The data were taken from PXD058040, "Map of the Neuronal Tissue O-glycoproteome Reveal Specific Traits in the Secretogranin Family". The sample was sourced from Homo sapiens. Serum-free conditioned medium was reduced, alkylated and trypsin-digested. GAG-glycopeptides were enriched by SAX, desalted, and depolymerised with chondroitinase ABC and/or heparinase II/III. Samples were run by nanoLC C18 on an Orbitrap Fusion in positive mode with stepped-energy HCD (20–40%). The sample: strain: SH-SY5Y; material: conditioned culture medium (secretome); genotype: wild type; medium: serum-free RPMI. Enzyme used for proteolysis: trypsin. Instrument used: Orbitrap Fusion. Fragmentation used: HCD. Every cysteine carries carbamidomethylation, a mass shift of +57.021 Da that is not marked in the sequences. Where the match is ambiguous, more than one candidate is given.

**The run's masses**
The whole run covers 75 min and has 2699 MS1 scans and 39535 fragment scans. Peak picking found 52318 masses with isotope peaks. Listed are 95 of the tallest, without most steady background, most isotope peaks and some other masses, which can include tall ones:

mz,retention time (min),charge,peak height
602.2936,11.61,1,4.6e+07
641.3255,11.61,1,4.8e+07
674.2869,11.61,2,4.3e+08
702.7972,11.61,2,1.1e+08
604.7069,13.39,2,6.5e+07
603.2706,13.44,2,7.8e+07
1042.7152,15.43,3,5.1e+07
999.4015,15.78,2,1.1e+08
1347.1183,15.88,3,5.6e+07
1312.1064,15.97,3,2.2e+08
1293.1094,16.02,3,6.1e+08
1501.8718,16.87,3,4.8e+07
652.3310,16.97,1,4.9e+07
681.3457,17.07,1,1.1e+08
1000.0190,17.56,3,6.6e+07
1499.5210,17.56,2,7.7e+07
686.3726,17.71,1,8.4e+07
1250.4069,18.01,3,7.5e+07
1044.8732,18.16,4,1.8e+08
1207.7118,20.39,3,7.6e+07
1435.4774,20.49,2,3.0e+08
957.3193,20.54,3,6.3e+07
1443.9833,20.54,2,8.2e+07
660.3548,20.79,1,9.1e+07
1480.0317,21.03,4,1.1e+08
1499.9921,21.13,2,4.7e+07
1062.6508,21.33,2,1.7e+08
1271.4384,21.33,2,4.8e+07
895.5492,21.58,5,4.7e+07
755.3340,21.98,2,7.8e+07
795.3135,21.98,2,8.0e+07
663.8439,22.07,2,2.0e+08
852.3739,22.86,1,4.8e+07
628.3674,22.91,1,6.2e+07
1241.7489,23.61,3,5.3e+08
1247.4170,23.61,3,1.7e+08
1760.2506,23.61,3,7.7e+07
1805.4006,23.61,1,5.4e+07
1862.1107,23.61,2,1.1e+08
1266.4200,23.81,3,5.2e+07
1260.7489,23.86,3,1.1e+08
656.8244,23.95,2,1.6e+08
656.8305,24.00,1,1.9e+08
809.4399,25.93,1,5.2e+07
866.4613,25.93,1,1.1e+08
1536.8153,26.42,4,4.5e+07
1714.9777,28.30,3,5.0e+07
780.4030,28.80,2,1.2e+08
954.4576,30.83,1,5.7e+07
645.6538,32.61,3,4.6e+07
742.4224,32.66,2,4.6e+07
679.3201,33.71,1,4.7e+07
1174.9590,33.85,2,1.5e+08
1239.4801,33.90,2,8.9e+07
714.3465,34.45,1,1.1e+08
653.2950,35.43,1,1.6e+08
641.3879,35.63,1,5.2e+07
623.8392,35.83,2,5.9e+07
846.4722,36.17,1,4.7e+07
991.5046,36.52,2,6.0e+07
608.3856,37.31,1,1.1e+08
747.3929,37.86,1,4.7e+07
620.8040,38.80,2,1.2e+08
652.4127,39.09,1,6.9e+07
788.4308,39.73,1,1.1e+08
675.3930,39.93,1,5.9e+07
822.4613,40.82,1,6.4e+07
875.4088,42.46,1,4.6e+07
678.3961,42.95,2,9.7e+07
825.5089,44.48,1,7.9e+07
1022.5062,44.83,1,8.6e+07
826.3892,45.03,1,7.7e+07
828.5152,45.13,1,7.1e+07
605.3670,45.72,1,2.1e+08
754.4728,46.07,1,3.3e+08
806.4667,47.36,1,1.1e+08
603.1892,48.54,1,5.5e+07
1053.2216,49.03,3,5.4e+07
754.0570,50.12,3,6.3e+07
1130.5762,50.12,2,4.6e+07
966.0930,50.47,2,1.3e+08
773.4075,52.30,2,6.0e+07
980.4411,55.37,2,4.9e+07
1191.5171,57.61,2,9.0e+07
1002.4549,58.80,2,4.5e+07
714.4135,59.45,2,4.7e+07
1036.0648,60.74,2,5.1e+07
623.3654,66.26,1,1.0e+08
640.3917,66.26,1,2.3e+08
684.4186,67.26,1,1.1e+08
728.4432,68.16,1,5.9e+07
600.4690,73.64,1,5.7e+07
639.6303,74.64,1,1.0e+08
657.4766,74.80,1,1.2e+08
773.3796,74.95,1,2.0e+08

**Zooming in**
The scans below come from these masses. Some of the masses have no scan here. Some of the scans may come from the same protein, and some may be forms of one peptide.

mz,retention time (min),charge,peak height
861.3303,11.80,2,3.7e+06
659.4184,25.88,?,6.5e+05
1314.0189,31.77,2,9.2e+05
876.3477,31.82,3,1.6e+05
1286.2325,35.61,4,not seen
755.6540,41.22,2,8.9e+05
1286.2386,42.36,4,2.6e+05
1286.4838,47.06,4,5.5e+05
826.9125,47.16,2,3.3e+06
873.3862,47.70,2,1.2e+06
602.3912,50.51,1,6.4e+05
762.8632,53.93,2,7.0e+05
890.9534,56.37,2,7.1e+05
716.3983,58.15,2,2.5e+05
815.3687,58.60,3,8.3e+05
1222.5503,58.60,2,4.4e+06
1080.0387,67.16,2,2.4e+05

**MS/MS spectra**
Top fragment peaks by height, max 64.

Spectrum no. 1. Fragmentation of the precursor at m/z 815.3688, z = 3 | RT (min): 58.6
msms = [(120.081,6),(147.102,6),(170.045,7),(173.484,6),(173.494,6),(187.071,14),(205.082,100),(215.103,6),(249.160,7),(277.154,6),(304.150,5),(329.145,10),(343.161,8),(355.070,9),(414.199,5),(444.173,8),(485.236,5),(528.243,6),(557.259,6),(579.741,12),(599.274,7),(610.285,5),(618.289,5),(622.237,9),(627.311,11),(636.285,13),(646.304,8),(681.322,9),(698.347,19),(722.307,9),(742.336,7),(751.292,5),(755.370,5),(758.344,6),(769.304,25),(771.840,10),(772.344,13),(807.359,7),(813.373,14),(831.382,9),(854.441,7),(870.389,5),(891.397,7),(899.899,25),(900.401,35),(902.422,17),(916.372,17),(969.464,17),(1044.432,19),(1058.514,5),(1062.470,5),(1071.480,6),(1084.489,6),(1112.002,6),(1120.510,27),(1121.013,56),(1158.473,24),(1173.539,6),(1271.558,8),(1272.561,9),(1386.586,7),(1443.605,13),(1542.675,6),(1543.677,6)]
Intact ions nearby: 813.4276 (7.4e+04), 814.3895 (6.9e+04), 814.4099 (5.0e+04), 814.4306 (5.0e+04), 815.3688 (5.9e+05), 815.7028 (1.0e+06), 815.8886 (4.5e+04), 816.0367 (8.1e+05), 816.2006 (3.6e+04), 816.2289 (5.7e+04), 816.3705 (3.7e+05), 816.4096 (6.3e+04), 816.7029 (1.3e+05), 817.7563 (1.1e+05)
Best candidate: IYDDDFFQNLDGVANALDNVDA (0.99)
Protein: Ubiquitin-like modifier-activating enzyme 1 (UBA1, P22314)
Peak annotations: 120.081 [imm. F], 187.071 [y2-H2O], 205.082 [y2], 215.103 [internal VD], 249.160 [a2], 277.154 [b2], 304.150 [y3], 329.145 [internal DNV], 343.161 [internal NLD], 414.199 [internal NALD], 444.173 [internal DNVD], 622.237 [b5], 646.304 [y6], 751.292 [b6-H2O], 769.304 [b6], 813.373 [y8-H2O], 831.382 [y8], 902.422 [y9], 916.372 [b7], 1044.432 [b8], 1058.514 [y11], 1158.473 [b9], 1173.539 [y12], 1271.558 [b10], 1272.561 [b10 iso1], 1386.586 [b11], 1443.605 [b12], 1542.675 [b13], 1543.677 [b13 iso1]

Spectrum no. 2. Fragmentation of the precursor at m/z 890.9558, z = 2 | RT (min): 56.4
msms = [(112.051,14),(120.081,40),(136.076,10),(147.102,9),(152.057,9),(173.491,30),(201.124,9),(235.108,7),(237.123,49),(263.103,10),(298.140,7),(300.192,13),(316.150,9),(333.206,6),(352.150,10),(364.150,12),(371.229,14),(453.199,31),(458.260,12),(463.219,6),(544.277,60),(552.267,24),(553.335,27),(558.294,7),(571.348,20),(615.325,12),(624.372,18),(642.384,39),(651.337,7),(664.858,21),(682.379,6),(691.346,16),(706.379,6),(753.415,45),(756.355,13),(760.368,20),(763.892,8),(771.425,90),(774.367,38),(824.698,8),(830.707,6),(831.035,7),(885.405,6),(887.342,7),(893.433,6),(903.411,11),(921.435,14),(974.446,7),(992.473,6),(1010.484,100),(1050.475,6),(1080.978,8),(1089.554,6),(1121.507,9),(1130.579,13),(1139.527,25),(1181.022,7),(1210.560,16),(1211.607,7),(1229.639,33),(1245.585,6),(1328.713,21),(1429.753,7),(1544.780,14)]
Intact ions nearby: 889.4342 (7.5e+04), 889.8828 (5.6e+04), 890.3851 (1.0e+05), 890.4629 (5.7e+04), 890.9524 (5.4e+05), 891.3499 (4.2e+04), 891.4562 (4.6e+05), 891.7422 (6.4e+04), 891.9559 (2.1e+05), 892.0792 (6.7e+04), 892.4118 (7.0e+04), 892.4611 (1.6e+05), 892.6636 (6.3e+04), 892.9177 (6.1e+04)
Best candidate: SLVASLAEPDFVVTDFA (0.99)
Protein: Ubiquitin-like modifier-activating enzyme 1 (UBA1, P22314)
Peak annotations: 120.081 [imm. F], 201.124 [b2], 235.108 [internal DF-CO], 237.123 [y2], 263.103 [internal DF], 298.140 [internal AEP], 300.192 [b3], 316.150 [internal VTD], 352.150 [y3], 364.150 [internal TDF], 371.229 [b4], 453.199 [y4], 458.260 [b5], 463.219 [internal VTDF], 552.267 [y5], 553.335 [b6-H2O], 558.294 [internal PDFVV], 571.348 [b6], 624.372 [b7-H2O], 642.384 [b7], 651.337 [y6], 753.415 [b8-H2O], 771.425 [b8], 992.473 [y9-H2O], 1010.484 [y9], 1121.507 [y10-H2O], 1130.579 [b11], 1139.527 [y10], 1210.560 [y11], 1229.639 [b12], 1328.713 [b13], 1429.753 [b14], 1544.780 [b15]

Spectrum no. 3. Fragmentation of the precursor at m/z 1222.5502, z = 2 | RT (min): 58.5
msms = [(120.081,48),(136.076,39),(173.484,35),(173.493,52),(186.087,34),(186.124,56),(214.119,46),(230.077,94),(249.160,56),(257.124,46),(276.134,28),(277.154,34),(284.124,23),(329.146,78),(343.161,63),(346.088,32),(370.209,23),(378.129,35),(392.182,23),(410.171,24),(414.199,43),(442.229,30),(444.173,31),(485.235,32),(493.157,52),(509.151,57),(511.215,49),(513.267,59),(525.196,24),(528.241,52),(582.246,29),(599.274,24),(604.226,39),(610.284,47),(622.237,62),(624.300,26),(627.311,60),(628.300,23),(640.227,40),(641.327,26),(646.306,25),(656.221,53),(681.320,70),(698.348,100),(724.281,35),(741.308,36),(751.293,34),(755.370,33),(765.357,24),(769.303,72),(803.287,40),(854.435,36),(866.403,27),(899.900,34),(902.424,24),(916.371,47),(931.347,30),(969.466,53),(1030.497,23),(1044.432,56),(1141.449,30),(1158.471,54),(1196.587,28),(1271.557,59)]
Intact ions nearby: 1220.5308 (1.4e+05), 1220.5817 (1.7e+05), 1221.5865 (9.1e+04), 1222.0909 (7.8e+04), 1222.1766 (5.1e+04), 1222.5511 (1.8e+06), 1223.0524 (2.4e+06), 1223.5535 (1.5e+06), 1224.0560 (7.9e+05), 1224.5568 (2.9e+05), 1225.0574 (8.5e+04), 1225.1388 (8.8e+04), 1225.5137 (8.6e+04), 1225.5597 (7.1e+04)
Same neutral mass as scan 1, in a different charge state and at about the same time. The peaks in common include scan 1's b5, b6, b7, b8, b9, b10, y6 and y9.
Best candidate: IYDDDFFQNLDGVANALDNVDA (0.90)
Protein: Ubiquitin-like modifier-activating enzyme 1 (UBA1, P22314)
Peak annotations: 120.081 [imm. F], 136.076 [imm. Y], 249.160 [a2], 257.124 [internal ANA], 277.154 [b2], 329.146 [internal DNV], 343.161 [internal NLD], 346.088 [internal DDD], 370.209 [internal ANAL], 378.129 [internal DDF], 392.182 [b3], 410.171 [internal DFF], 414.199 [internal NALD], 442.229 [internal LDNV], 444.173 [internal DNVD], 493.157 [internal DDDF], 509.151 [internal YDDD], 525.196 [internal DDFF], 604.226 [b5-H2O], 622.237 [b5], 628.300 [y6-H2O], 646.306 [y6], 741.308 [a6], 751.293 [b6-H2O], 769.303 [b6], 902.424 [y9], 916.371 [b7], 1044.432 [b8], 1141.449 [b9-NH3], 1158.471 [b9], 1271.557 [b10]

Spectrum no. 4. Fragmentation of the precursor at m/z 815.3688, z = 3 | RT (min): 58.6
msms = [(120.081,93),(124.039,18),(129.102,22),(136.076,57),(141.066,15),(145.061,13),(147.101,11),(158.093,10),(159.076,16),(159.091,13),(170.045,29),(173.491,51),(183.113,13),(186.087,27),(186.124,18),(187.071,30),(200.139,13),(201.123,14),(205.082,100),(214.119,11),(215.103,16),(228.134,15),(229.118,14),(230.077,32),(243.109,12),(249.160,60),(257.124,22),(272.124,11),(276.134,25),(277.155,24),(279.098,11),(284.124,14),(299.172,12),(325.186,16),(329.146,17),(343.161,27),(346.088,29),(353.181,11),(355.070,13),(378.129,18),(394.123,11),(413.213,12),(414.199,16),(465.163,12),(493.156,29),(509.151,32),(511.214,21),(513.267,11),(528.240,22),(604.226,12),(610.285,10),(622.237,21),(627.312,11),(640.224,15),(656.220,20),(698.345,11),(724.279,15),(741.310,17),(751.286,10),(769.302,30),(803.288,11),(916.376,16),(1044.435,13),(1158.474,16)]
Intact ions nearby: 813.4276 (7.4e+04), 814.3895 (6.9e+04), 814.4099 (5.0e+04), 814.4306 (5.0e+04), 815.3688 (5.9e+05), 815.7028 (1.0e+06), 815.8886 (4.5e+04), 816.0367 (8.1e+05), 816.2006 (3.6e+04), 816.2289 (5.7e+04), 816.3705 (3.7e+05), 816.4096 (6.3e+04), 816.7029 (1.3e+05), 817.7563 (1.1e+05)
Same precursor as scan 1 and at about the same time. Recurring here: that scan's b2, b5, b6, b7, b8, b9 and y2.
Best candidate: IYDDDFFQNLDGVANALDNVDA (0.90)
Protein: Ubiquitin-like modifier-activating enzyme 1 (UBA1, P22314)
Peak annotations: 120.081 [imm. F], 136.076 [imm. Y], 187.071 [y2-H2O], 205.082 [y2], 228.134 [internal GVA], 249.160 [a2], 257.124 [internal ANA], 272.124 [internal DGV], 277.155 [b2], 299.172 [internal NAL], 329.146 [internal DNV], 343.161 [internal NLD], 346.088 [internal DDD], 378.129 [internal DDF], 394.123 [internal YDD], 414.199 [internal NALD], 493.156 [internal DDDF], 509.151 [internal YDDD], 604.226 [b5-H2O], 622.237 [b5], 741.310 [a6], 769.302 [b6], 916.376 [b7], 1044.435 [b8], 1158.474 [b9]

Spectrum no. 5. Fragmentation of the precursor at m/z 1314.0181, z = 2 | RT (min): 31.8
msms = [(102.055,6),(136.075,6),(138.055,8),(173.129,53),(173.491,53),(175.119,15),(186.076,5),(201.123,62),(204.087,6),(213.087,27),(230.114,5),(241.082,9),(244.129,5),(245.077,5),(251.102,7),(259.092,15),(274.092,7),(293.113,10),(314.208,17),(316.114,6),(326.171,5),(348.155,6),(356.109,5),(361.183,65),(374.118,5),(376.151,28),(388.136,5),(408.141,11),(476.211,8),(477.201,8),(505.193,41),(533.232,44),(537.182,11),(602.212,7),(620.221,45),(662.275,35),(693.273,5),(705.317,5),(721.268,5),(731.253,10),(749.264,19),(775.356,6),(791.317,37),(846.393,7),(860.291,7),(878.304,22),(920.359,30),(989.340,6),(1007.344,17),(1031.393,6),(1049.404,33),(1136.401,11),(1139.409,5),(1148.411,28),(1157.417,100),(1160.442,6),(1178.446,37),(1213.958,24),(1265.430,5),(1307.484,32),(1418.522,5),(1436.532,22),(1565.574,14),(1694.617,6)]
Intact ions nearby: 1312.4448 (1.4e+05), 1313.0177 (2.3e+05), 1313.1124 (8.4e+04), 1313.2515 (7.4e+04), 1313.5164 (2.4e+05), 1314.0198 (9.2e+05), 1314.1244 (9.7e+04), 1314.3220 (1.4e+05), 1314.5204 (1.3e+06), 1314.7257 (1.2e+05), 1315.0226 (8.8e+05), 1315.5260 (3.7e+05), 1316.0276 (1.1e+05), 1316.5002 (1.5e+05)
Best candidate: SLLPDYEDEEEEEEEEEGDGER (0.99)
Protein: Zinc finger protein 830 (ZNF830, Q96NB3)
Peak annotations: 102.055 [imm. E], 136.075 [imm. Y], 173.129 [a2], 175.119 [y1], 201.123 [b2], 213.087 [internal PD], 241.082 [internal EE-H2O], 245.077 [internal ED], 259.092 [internal EE], 293.113 [internal YE], 314.208 [b3], 316.114 [internal EEG], 326.171 [internal LPD], 356.109 [internal EDE-H2O], 361.183 [y3], 374.118 [internal EDE], 376.151 [internal PDY], 388.136 [internal EEE], 408.141 [internal DYE], 476.211 [y4], 505.193 [internal PDYE], 533.232 [y5], 537.182 [internal YEDE], 620.221 [internal PDYED], 662.275 [y6], 749.264 [internal PDYEDE], 791.317 [y7], 920.359 [y8], 1031.393 [y9-H2O], 1049.404 [y9], 1148.411 [y19-H2O²⁺], 1157.417 [y19²⁺], 1160.442 [y10-H2O], 1178.446 [y10], 1213.958 [y20²⁺], 1307.484 [y11], 1418.522 [y12-H2O], 1436.532 [y12], 1565.574 [y13], 1694.617 [y14]

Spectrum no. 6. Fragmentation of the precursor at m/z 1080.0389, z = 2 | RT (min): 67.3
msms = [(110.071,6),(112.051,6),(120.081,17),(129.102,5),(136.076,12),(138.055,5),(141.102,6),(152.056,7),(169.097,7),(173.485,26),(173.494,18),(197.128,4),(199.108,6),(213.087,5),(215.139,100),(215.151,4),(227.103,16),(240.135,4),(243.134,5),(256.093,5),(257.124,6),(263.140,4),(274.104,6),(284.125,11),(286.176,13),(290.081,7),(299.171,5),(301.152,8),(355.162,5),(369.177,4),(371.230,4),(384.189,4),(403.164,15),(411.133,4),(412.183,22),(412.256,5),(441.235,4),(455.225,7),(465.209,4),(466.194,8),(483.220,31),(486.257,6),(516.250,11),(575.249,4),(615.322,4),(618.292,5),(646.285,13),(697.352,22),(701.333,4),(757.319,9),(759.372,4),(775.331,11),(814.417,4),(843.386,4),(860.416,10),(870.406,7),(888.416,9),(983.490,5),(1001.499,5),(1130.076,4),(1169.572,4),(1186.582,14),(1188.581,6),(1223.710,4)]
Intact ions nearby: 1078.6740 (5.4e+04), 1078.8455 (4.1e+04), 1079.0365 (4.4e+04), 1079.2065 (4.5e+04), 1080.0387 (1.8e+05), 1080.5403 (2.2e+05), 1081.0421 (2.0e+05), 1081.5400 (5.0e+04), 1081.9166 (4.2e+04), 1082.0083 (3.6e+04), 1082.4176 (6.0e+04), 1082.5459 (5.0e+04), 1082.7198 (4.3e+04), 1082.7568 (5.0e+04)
Best candidate: DGTVLCELINALYPEGQAPV (0.99)
Protein: Transgelin-2 (TAGLN2, P37802)
Peak annotations: 136.076 [imm. Y], 141.102 [internal AP-CO], 169.097 [internal AP], 197.128 [y2-H2O], 199.108 [internal PE-CO], 215.139 [y2], 227.103 [internal PE], 243.134 [internal EL], 256.093 [b3-H2O], 257.124 [internal GQA], 274.104 [b3], 284.125 [internal PEG], 286.176 [y3], 290.081 [internal CE], 299.171 [internal INA], 355.162 [b4-H2O], 371.230 [internal GTVL], 403.164 [internal LCE], 412.183 [internal PEGQ], 412.256 [internal LINA], 483.220 [internal PEGQA], 486.257 [b5], 516.250 [internal LCEL], 618.292 [a6], 646.285 [b6], 697.352 [y7], 757.319 [b7-H2O], 775.331 [b7], 843.386 [y8-NH3], 860.416 [y8], 870.406 [b8-H2O], 888.416 [b8], 983.490 [b9-H2O], 1001.499 [b9], 1186.582 [b11]

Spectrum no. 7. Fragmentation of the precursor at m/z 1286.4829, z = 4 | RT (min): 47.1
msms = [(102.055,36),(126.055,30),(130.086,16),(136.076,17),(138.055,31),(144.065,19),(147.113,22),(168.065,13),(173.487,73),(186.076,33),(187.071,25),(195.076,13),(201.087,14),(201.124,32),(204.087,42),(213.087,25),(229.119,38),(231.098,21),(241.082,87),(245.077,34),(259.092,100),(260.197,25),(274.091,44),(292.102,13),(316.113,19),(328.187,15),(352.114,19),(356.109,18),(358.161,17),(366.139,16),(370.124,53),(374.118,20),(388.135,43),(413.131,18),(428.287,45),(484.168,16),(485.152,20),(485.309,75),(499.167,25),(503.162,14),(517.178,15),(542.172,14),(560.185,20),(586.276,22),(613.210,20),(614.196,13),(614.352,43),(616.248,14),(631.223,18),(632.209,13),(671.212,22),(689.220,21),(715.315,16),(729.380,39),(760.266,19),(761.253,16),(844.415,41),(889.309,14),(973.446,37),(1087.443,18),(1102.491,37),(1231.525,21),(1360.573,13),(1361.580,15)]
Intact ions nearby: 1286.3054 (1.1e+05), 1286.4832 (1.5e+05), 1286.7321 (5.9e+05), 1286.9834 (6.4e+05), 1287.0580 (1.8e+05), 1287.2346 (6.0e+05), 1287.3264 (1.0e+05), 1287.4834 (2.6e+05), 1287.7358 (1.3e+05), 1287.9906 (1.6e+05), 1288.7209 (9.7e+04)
Best candidate: no reliable match

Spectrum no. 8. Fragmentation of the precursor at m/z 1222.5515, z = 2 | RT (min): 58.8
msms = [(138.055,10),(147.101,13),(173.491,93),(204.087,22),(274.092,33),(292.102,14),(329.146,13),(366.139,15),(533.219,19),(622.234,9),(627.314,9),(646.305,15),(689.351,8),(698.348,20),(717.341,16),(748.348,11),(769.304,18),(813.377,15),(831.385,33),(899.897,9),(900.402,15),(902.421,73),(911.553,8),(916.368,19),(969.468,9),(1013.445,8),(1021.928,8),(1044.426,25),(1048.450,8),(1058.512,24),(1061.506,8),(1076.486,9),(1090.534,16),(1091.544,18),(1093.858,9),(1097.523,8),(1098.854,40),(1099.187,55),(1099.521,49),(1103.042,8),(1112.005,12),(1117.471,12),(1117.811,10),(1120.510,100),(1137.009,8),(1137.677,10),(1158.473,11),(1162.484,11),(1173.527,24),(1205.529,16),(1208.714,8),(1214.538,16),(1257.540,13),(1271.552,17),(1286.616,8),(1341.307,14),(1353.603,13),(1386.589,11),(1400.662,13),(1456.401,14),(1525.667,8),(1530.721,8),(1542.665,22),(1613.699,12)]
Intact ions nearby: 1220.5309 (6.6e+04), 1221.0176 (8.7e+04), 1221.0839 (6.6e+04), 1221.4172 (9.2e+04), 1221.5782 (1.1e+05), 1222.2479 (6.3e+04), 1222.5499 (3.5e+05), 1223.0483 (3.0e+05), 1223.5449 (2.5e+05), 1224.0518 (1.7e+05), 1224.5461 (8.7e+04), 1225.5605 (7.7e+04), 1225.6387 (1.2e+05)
The same precursor as scan 3 and at about the same time. Shared peaks include that scan's b5, b6, b7, b8, b9, b10, y6 and y9.
Best candidate: IYDDDFFQNLDGVANALDNVDA (0.99)
Protein: Ubiquitin-like modifier-activating enzyme 1 (UBA1, P22314)
Peak annotations: 329.146 [internal DNV], 533.219 [y5], 622.234 [b5], 646.305 [y6], 717.341 [y7], 769.304 [b6], 813.377 [y8-H2O], 831.385 [y8], 902.421 [y9], 916.368 [b7], 1044.426 [b8], 1058.512 [y11], 1158.473 [b9], 1173.527 [y12], 1271.552 [b10], 1286.616 [y13], 1386.589 [b11], 1400.662 [y14], 1525.667 [b13-NH3], 1542.665 [b13], 1613.699 [b14]

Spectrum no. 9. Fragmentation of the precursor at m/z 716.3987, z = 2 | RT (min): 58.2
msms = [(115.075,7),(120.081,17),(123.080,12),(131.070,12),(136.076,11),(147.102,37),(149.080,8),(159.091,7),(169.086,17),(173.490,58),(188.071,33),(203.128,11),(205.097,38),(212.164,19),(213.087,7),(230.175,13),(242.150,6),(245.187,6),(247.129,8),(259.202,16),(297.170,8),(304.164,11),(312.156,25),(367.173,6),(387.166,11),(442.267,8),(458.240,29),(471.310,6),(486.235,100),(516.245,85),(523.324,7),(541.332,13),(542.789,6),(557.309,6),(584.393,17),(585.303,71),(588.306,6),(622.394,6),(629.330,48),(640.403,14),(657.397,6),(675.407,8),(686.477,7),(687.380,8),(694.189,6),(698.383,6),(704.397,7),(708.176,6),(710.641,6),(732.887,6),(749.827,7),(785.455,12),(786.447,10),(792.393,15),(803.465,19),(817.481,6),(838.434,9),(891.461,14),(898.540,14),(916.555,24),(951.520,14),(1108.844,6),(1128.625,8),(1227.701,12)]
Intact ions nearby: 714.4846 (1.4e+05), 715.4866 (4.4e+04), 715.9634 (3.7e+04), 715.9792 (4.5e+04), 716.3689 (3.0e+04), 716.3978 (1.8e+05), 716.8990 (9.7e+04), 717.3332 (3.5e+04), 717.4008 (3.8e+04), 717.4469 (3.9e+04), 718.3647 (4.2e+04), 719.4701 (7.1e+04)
Best candidate: LQTVVVYLPDVW (0.99)
Protein: Cell cycle and apoptosis regulator protein 2 (CCAR2, Q8N163)
Peak annotations: 136.076 [imm. Y], 159.091 [imm. W], 205.097 [y1], 242.150 [b2], 304.164 [y2], 312.156 [internal PDV], 442.267 [b4], 516.245 [y4], 523.324 [b5-H2O], 541.332 [b5], 622.394 [b6-H2O], 629.330 [y5], 640.403 [b6], 785.455 [b7-H2O], 786.447 [b7-NH3], 792.393 [y6], 803.465 [b7], 891.461 [y7], 898.540 [b8-H2O], 916.555 [b8], 1128.625 [b10], 1227.701 [b11]

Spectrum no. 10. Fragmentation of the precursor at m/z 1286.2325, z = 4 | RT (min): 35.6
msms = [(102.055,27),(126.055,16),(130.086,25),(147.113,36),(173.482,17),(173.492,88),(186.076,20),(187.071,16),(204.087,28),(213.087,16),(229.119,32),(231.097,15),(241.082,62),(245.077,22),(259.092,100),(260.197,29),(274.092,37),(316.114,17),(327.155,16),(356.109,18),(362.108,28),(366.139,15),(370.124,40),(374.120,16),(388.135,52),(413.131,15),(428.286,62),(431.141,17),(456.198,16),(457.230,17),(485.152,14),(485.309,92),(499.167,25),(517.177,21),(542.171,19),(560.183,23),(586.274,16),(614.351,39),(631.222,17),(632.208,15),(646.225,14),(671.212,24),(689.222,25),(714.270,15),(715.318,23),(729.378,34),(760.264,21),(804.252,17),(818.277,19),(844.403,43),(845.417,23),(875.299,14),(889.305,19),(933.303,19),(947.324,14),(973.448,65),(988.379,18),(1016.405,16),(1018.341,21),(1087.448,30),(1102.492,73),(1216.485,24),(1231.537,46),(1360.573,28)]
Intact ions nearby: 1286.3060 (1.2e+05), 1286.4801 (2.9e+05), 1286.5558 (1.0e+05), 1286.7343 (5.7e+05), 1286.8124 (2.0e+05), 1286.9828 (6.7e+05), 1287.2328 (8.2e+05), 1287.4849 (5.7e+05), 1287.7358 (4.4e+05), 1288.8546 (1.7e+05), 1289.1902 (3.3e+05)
Best candidate: not identified

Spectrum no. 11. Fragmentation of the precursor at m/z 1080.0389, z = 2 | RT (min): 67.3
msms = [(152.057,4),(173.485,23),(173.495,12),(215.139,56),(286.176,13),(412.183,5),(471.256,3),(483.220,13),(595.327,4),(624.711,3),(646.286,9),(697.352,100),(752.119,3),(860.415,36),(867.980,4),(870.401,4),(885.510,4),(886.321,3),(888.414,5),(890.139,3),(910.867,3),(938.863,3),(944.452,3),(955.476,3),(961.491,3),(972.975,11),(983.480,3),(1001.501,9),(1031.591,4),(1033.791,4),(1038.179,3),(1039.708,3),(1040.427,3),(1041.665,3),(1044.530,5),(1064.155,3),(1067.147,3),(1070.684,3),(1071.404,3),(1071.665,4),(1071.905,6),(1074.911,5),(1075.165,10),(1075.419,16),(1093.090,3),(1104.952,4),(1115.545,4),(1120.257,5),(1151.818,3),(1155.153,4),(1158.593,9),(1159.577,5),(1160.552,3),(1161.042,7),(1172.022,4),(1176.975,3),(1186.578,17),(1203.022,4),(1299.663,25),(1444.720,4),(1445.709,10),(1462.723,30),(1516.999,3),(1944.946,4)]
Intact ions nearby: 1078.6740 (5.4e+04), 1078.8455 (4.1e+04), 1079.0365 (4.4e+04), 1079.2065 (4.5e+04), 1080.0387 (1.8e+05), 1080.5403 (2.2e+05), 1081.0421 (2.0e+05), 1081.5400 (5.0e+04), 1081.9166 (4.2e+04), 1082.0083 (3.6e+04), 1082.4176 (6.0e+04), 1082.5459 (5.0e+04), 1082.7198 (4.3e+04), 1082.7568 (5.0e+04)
Same precursor as scan 6 and at about the same time. Shared peaks include that scan's b6, b8, b9, b11, y2, y3, y7 and y8.
Best candidate: DGTVLCELINALYPEGQAPV (0.99)
Protein: Transgelin-2 (TAGLN2, P37802)
Peak annotations: 215.139 [y2], 286.176 [y3], 412.183 [internal PEGQ], 471.256 [y5], 483.220 [internal PEGQA], 646.286 [b6], 697.352 [y7], 860.415 [y8], 870.401 [b8-H2O], 888.414 [b8], 983.480 [b9-H2O], 1001.501 [b9], 1044.530 [y10], 1115.545 [b10], 1186.578 [b11], 1299.663 [b12], 1444.720 [b13-H2O], 1445.709 [b13-NH3], 1462.723 [b13], 1944.946 [b18]

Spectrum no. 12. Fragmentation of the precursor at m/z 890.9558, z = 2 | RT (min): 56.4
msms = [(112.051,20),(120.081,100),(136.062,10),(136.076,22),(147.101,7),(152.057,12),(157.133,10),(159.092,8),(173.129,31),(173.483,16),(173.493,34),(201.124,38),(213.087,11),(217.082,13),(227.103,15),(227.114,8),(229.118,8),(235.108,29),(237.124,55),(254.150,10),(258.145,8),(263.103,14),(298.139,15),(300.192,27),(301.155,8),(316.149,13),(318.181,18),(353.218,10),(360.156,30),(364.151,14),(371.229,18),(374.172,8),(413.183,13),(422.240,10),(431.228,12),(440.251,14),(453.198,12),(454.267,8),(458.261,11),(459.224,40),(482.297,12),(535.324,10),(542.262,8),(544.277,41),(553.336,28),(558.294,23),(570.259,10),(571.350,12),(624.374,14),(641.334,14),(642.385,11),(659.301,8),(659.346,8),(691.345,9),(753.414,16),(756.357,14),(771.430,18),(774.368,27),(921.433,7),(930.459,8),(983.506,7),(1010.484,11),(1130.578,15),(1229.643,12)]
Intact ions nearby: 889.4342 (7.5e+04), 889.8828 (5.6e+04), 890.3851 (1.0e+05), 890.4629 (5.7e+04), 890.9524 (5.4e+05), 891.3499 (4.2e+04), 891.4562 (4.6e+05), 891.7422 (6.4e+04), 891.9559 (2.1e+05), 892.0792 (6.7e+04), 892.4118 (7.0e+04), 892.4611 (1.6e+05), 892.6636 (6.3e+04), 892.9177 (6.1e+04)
The same precursor as scan 2 and at about the same time. Recurring here: scan 2's b6, b7, b8, b11, b12, y2, y4 and y9.
Best candidate: SLVASLAEPDFVVTDFA (0.99)
Protein: Ubiquitin-like modifier-activating enzyme 1 (UBA1, P22314)
Peak annotations: 120.081 [imm. F], 173.129 [a2], 201.124 [b2], 213.087 [internal PD], 217.082 [internal TD], 227.103 [internal EP], 235.108 [internal DF-CO], 237.124 [y2], 258.145 [internal VAS], 263.103 [internal DF], 298.139 [internal AEP], 300.192 [b3], 316.149 [internal VTD], 353.218 [b4-H2O], 360.156 [internal PDF], 364.151 [internal TDF], 371.229 [b4], 440.251 [b5-H2O], 453.198 [y4], 458.261 [b5], 459.224 [internal PDFV], 553.336 [b6-H2O], 558.294 [internal PDFVV], 571.350 [b6], 624.374 [b7-H2O], 642.385 [b7], 753.414 [b8-H2O], 771.430 [b8], 983.506 [b10], 1010.484 [y9], 1130.578 [b11], 1229.643 [b12]

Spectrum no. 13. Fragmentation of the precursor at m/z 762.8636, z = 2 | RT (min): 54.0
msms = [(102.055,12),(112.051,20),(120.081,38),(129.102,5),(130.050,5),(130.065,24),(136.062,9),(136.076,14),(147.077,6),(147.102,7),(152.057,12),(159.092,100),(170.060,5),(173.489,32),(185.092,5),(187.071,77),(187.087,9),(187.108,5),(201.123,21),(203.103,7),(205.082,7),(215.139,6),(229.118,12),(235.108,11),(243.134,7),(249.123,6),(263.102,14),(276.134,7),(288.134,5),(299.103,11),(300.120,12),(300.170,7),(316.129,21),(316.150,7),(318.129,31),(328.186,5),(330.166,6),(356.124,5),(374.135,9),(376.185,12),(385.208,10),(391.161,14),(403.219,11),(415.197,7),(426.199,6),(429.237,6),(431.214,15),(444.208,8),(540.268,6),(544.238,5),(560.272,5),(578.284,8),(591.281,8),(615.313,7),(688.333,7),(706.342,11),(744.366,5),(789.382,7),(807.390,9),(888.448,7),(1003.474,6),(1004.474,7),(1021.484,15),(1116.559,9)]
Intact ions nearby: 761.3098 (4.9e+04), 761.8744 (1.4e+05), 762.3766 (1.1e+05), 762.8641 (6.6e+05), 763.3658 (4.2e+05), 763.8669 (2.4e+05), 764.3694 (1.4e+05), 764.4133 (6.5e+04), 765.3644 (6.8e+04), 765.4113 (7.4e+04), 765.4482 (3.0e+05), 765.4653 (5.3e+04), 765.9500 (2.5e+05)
Best candidate: TTDIFQTVDLWEG (0.99)
Protein: Transgelin-2 (TAGLN2, P37802) (or a close relative)
Peak annotations: 102.055 [imm. E], 120.081 [imm. F], 159.092 [imm. W], 185.092 [b2-H2O], 187.071 [y2-H2O], 201.123 [internal TV], 203.103 [b2], 205.082 [y2], 229.118 [internal DI], 276.134 [internal FQ], 288.134 [internal WE-CO], 300.120 [b3-H2O], 300.170 [internal LW], 316.129 [internal WE], 316.150 [internal TVD], 318.129 [b3], 328.186 [internal VDL], 330.166 [internal TDI], 376.185 [internal DIF], 391.161 [y3], 403.219 [a4], 415.197 [internal DLW], 429.237 [internal TVDL], 431.214 [b4], 444.208 [internal QTVD], 544.238 [internal DLWE], 560.272 [b5-H2O], 578.284 [b5], 688.333 [b6-H2O], 706.342 [b6], 789.382 [b7-H2O], 807.390 [b7], 888.448 [b8-H2O], 1003.474 [b9-H2O], 1004.474 [b9-H2O iso1], 1021.484 [b9], 1116.559 [b10-H2O]

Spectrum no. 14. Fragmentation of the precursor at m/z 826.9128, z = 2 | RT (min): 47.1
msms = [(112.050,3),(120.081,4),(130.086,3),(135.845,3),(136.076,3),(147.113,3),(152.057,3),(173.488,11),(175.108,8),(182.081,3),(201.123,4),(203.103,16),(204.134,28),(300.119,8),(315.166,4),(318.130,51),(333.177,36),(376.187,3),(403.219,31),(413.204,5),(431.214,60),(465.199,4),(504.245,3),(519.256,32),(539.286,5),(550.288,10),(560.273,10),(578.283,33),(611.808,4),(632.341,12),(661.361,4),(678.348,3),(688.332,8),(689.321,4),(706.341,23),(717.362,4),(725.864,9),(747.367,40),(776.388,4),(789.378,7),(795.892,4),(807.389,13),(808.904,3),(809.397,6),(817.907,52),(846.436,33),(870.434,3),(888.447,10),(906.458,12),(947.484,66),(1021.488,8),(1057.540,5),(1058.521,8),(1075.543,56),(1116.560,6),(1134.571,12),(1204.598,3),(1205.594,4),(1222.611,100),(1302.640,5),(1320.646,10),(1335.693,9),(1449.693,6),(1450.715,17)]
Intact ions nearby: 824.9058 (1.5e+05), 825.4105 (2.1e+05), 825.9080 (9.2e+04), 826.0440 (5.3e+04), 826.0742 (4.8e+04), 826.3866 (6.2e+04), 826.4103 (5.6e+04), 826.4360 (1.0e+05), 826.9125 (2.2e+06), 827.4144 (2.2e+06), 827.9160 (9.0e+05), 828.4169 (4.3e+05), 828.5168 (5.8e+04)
Compared with scan 13, the neutral mass is about 128.10 Da heavier. Recurring here: scan 13's b2, b3, b4, b5, b6, b7 and b9. Shifted by that mass: that scan's y2 to 333.177 (y3 here), y3 to 519.256 (y4 here).
Best candidate: TTDIFQTVDLWEGK (0.99)
Protein: Transgelin-2 (TAGLN2, P37802) (or a close relative)
Peak annotations: 120.081 [imm. F], 130.086 [y1-NH3], 147.113 [y1], 175.108 [a2], 201.123 [internal TV], 203.103 [b2], 204.134 [y2], 300.119 [b3-H2O], 315.166 [y3-H2O], 318.130 [b3], 333.177 [y3], 376.187 [internal DIF], 403.219 [a4], 413.204 [b4-H2O], 431.214 [b4], 504.245 [internal DIFQ], 519.256 [y4], 550.288 [a5], 560.273 [b5-H2O], 578.283 [b5], 611.808 [y10²⁺], 632.341 [y5], 678.348 [a6], 688.332 [b6-H2O], 689.321 [b6-NH3], 706.341 [b6], 725.864 [y12²⁺], 747.367 [y6], 776.388 [y13²⁺], 789.378 [b7-H2O], 807.389 [b7], 817.907 [precursor-H2O²⁺], 846.436 [y7], 888.447 [b8-H2O], 906.458 [b8], 947.484 [y8], 1021.488 [b9], 1057.540 [y9-H2O], 1058.521 [y9-NH3], 1075.543 [y9], 1116.560 [b10-H2O], 1134.571 [b10], 1204.598 [y10-H2O], 1205.594 [y10-NH3], 1222.611 [y10], 1302.640 [b11-H2O], 1320.646 [b11], 1335.693 [y11], 1449.693 [b12], 1450.715 [y12]

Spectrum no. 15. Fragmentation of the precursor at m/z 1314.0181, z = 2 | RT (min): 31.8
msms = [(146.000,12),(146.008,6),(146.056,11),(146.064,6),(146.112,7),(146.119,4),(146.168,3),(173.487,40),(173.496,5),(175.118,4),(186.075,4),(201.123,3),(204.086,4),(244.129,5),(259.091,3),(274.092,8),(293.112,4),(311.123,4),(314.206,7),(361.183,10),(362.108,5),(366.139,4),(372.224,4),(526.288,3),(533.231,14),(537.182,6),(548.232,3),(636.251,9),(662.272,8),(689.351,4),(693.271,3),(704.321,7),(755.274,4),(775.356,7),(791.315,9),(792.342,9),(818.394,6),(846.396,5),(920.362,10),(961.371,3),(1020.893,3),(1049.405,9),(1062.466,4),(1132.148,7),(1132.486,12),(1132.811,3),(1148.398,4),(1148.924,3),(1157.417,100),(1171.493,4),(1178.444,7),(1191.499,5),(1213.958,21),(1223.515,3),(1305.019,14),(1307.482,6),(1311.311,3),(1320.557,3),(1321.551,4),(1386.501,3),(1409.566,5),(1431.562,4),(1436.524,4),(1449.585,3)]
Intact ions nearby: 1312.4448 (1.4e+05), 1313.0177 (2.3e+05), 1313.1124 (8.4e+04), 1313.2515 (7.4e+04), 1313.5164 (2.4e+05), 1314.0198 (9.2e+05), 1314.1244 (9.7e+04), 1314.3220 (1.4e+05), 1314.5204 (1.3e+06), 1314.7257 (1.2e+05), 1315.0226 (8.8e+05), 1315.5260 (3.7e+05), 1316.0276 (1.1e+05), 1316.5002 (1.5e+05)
Same precursor as scan 5 and at about the same time. The peaks in common include scan 5's y7, y8, y9, y10, y11, y12, y19²⁺ and y20²⁺.
Best candidate: SLLPDYEDEEEEEEEEEGDGER (0.99)
Protein: Zinc finger protein 830 (ZNF830, Q96NB3)
Peak annotations: 175.118 [y1], 201.123 [b2], 259.091 [internal EE], 293.112 [internal YE], 314.206 [b3], 361.183 [y3], 526.288 [b5], 533.231 [y5], 537.182 [internal YEDE], 662.272 [y6], 689.351 [b6], 791.315 [y7], 818.394 [b7], 920.362 [y8], 1049.405 [y9], 1062.466 [b9], 1148.398 [y19-H2O²⁺], 1157.417 [y19²⁺], 1178.444 [y10], 1191.499 [b10], 1213.958 [y20²⁺], 1305.019 [precursor-H2O²⁺], 1307.482 [y11], 1320.557 [b11], 1321.551 [b11 iso1], 1431.562 [b12-H2O], 1436.524 [y12], 1449.585 [b12]

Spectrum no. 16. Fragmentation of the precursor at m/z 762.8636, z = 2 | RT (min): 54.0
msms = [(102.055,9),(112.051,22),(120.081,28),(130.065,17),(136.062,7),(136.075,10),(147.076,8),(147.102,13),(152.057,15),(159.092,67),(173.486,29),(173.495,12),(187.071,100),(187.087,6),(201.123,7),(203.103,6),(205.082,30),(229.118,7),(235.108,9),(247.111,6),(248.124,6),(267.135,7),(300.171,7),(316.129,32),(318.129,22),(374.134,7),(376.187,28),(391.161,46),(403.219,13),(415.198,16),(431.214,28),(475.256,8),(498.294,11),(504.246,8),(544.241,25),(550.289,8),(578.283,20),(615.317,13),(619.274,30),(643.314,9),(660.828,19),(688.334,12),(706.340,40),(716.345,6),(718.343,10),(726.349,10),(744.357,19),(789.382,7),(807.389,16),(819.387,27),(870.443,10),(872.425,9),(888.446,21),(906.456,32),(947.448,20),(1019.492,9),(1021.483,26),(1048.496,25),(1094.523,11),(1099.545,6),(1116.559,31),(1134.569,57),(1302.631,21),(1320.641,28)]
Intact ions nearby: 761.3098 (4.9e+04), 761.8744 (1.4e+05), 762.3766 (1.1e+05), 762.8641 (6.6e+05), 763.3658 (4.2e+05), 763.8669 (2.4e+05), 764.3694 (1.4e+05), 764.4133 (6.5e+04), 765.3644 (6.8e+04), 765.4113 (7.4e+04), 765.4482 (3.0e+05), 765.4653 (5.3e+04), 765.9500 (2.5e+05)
Same precursor as scan 13 and at about the same time. The peaks in common include that scan's b3, b4, b5, b6, b7, b9, y2 and y3.
Best candidate: TTDIFQTVDLWEG (0.99)
Protein: Transgelin-2 (TAGLN2, P37802) (or a close relative)
Peak annotations: 102.055 [imm. E], 120.081 [imm. F], 159.092 [imm. W], 187.071 [y2-H2O], 201.123 [internal TV], 203.103 [b2], 205.082 [y2], 229.118 [internal DI], 300.171 [internal LW], 316.129 [internal WE], 318.129 [b3], 376.187 [internal DIF], 391.161 [y3], 403.219 [a4], 415.198 [internal DLW], 431.214 [b4], 504.246 [y4], 544.241 [internal DLWE], 550.289 [a5], 578.283 [b5], 619.274 [y5], 688.334 [b6-H2O], 706.340 [b6], 718.343 [y6], 789.382 [b7-H2O], 807.389 [b7], 819.387 [y7], 888.446 [b8-H2O], 906.456 [b8], 947.448 [y8], 1021.483 [b9], 1094.523 [y9], 1116.559 [b10-H2O], 1134.569 [b10], 1302.631 [b11-H2O], 1320.641 [b11]

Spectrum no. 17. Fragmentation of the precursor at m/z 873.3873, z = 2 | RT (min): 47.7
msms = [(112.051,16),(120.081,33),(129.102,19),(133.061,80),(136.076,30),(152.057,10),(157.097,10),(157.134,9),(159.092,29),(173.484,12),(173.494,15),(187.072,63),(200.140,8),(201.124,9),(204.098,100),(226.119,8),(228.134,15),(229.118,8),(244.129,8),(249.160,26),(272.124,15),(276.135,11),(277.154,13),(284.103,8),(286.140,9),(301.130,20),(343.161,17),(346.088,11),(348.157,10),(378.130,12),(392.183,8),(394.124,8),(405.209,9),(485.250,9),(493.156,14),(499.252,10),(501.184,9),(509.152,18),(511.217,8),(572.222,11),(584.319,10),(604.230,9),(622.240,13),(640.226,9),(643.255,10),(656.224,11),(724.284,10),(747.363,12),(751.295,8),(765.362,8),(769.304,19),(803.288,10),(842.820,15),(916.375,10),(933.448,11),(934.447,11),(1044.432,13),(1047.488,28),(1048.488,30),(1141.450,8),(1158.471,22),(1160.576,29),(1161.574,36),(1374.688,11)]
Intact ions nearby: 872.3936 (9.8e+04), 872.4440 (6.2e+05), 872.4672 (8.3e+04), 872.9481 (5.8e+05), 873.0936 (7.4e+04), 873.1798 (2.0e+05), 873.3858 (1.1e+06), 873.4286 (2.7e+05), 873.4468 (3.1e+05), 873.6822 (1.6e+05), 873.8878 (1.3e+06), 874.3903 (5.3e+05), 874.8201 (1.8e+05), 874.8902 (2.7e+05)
Against scan 1, the neutral mass is about 698.32 Da lighter. The peaks in common include that scan's b2, b5, b6, b7, b8 and b9. Moved by the same mass: scan 1's y8 to 133.061 (y1 here), y9 to 204.098 (y2 here).
Best candidate: IYDDDFFQNLDGVAN (0.99)
Protein: Ubiquitin-like modifier-activating enzyme 1 (UBA1, P22314)
Peak annotations: 120.081 [imm. F], 129.102 [internal GV-CO], 133.061 [y1], 136.076 [imm. Y], 157.097 [internal GV], 187.072 [y2-NH3], 200.140 [internal NL-CO], 201.124 [internal LD-CO], 204.098 [y2], 228.134 [internal NL], 229.118 [internal LD], 249.160 [a2], 272.124 [internal DGV], 276.135 [internal FQ], 277.154 [b2], 286.140 [y3-NH3], 343.161 [y4-NH3], 346.088 [internal DDD], 378.130 [internal DDF], 392.183 [b3], 394.124 [internal YDD], 493.156 [internal DDDF], 509.152 [internal YDDD], 604.230 [b5-H2O], 622.240 [b5], 751.295 [b6-H2O], 769.304 [b6], 916.375 [b7], 1044.432 [b8], 1141.450 [b9-NH3], 1158.471 [b9]

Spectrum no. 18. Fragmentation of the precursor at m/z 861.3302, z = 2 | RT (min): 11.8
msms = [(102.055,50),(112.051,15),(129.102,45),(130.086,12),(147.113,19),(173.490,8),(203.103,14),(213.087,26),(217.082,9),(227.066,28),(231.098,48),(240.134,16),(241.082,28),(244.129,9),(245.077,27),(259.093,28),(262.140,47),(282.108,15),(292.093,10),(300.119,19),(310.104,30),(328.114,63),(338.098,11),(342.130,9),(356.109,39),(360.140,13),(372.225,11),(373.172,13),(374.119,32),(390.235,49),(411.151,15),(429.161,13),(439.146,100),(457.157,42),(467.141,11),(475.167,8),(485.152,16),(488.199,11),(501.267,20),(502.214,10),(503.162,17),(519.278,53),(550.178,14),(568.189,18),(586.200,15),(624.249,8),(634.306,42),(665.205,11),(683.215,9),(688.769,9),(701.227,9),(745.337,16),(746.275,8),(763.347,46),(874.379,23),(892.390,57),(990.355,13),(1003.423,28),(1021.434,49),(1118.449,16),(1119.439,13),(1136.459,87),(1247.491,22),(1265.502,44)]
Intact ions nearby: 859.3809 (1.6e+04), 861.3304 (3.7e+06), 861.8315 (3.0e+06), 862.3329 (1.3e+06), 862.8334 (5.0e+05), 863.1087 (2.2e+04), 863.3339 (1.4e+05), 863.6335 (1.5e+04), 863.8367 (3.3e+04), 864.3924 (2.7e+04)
Best candidate: (pyro)-QDTEEDEEEDEKDK (0.99)
Protein: Nuclear migration protein nudC (NUDC, Q9Y266)
Peak annotations: 102.055 [imm. E], 129.102 [y1-H2O], 130.086 [y1-NH3], 147.113 [y1], 203.103 [internal TE-CO], 213.087 [internal TE-H2O], 217.082 [internal DT], 227.066 [b2], 231.098 [internal TE], 241.082 [internal EE-H2O], 244.129 [y2-H2O], 245.077 [internal ED], 259.093 [internal EE], 262.140 [y2], 300.119 [a3], 310.104 [b3-H2O], 328.114 [b3], 342.130 [internal TEE-H2O], 356.109 [internal EED-H2O], 360.140 [internal TEE], 372.225 [y3-H2O], 373.172 [internal DEK], 374.119 [internal EED], 390.235 [y3], 429.161 [a4], 439.146 [b4-H2O], 457.157 [b4], 475.167 [internal DTEE], 488.199 [internal DEKD], 501.267 [y4-H2O], 502.214 [y8-H2O²⁺], 503.162 [internal EEDE], 519.278 [y4], 568.189 [b5-H2O], 586.200 [b5], 624.249 [y10-H2O²⁺], 634.306 [y5], 683.215 [b6-H2O], 688.769 [y11-H2O²⁺], 701.227 [b6], 745.337 [y6-H2O], 763.347 [y6], 874.379 [y7-H2O], 892.390 [y7], 1003.423 [y8-H2O], 1021.434 [y8], 1118.449 [y9-H2O], 1119.439 [y9-NH3], 1136.459 [y9], 1247.491 [y10-H2O], 1265.502 [y10]

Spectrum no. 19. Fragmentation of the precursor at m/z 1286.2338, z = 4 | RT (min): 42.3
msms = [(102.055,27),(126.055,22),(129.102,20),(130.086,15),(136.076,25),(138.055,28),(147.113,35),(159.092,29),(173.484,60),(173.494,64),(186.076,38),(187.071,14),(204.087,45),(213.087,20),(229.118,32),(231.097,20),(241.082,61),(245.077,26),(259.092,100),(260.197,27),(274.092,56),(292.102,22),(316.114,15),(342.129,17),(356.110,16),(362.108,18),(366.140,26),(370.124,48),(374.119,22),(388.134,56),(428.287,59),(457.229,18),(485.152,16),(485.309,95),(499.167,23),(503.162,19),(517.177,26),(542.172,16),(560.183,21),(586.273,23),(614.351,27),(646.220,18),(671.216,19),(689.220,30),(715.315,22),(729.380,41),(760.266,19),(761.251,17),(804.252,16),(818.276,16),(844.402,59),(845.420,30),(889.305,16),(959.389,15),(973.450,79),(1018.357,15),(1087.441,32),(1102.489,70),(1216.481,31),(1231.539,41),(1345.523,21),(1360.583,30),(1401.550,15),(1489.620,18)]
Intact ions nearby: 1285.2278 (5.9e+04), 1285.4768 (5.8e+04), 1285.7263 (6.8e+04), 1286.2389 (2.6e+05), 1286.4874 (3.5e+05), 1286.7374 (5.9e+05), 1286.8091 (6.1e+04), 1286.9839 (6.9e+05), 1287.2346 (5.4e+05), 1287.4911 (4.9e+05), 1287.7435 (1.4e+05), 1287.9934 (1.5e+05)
Best candidate: unidentified

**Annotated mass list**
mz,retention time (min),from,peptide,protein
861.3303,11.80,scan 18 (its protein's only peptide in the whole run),(pyro)-QDTEEDEEEDEKDK,NUDC (rests on one peptide)
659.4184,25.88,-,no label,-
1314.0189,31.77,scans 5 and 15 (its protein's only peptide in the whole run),SLLPDYEDEEEEEEEEEGDGER,ZNF830 (rests on one peptide)
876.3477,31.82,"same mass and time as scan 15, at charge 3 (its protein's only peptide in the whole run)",SLLPDYEDEEEEEEEEEGDGER,ZNF830 (rests on one peptide)
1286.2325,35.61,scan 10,no label,-
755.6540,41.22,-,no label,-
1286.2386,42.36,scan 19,no label,-
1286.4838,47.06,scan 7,no label,-
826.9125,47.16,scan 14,TTDIFQTVDLWEGK,TAGLN2 (or a close relative)
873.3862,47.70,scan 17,IYDDDFFQNLDGVAN,UBA1
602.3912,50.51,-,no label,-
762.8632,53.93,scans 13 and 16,TTDIFQTVDLWEG,TAGLN2 (or a close relative)
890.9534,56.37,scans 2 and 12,SLVASLAEPDFVVTDFA,UBA1
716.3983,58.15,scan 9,LQTVVVYLPDVW,CCAR2
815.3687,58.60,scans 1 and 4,IYDDDFFQNLDGVANALDNVDA,UBA1
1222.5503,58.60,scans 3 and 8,IYDDDFFQNLDGVANALDNVDA,UBA1
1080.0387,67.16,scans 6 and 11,DGTVLCELINALYPEGQAPV,TAGLN2

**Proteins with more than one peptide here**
- Scans 1, 2, 3, 4, 8, 12 and 17: 3 peptides of Ubiquitin-like modifier-activating enzyme 1 (UBA1, P22314). These scans cover residues 305-321 and 559-580 of its 1058 residues.
- Scans 6, 11, 13, 14 and 16: 3 peptides of Transgelin-2 (TAGLN2, P37802). These scans cover residues 58-77 and 107-120 of its 199 residues. 2 of the peptides could also come from a close relative.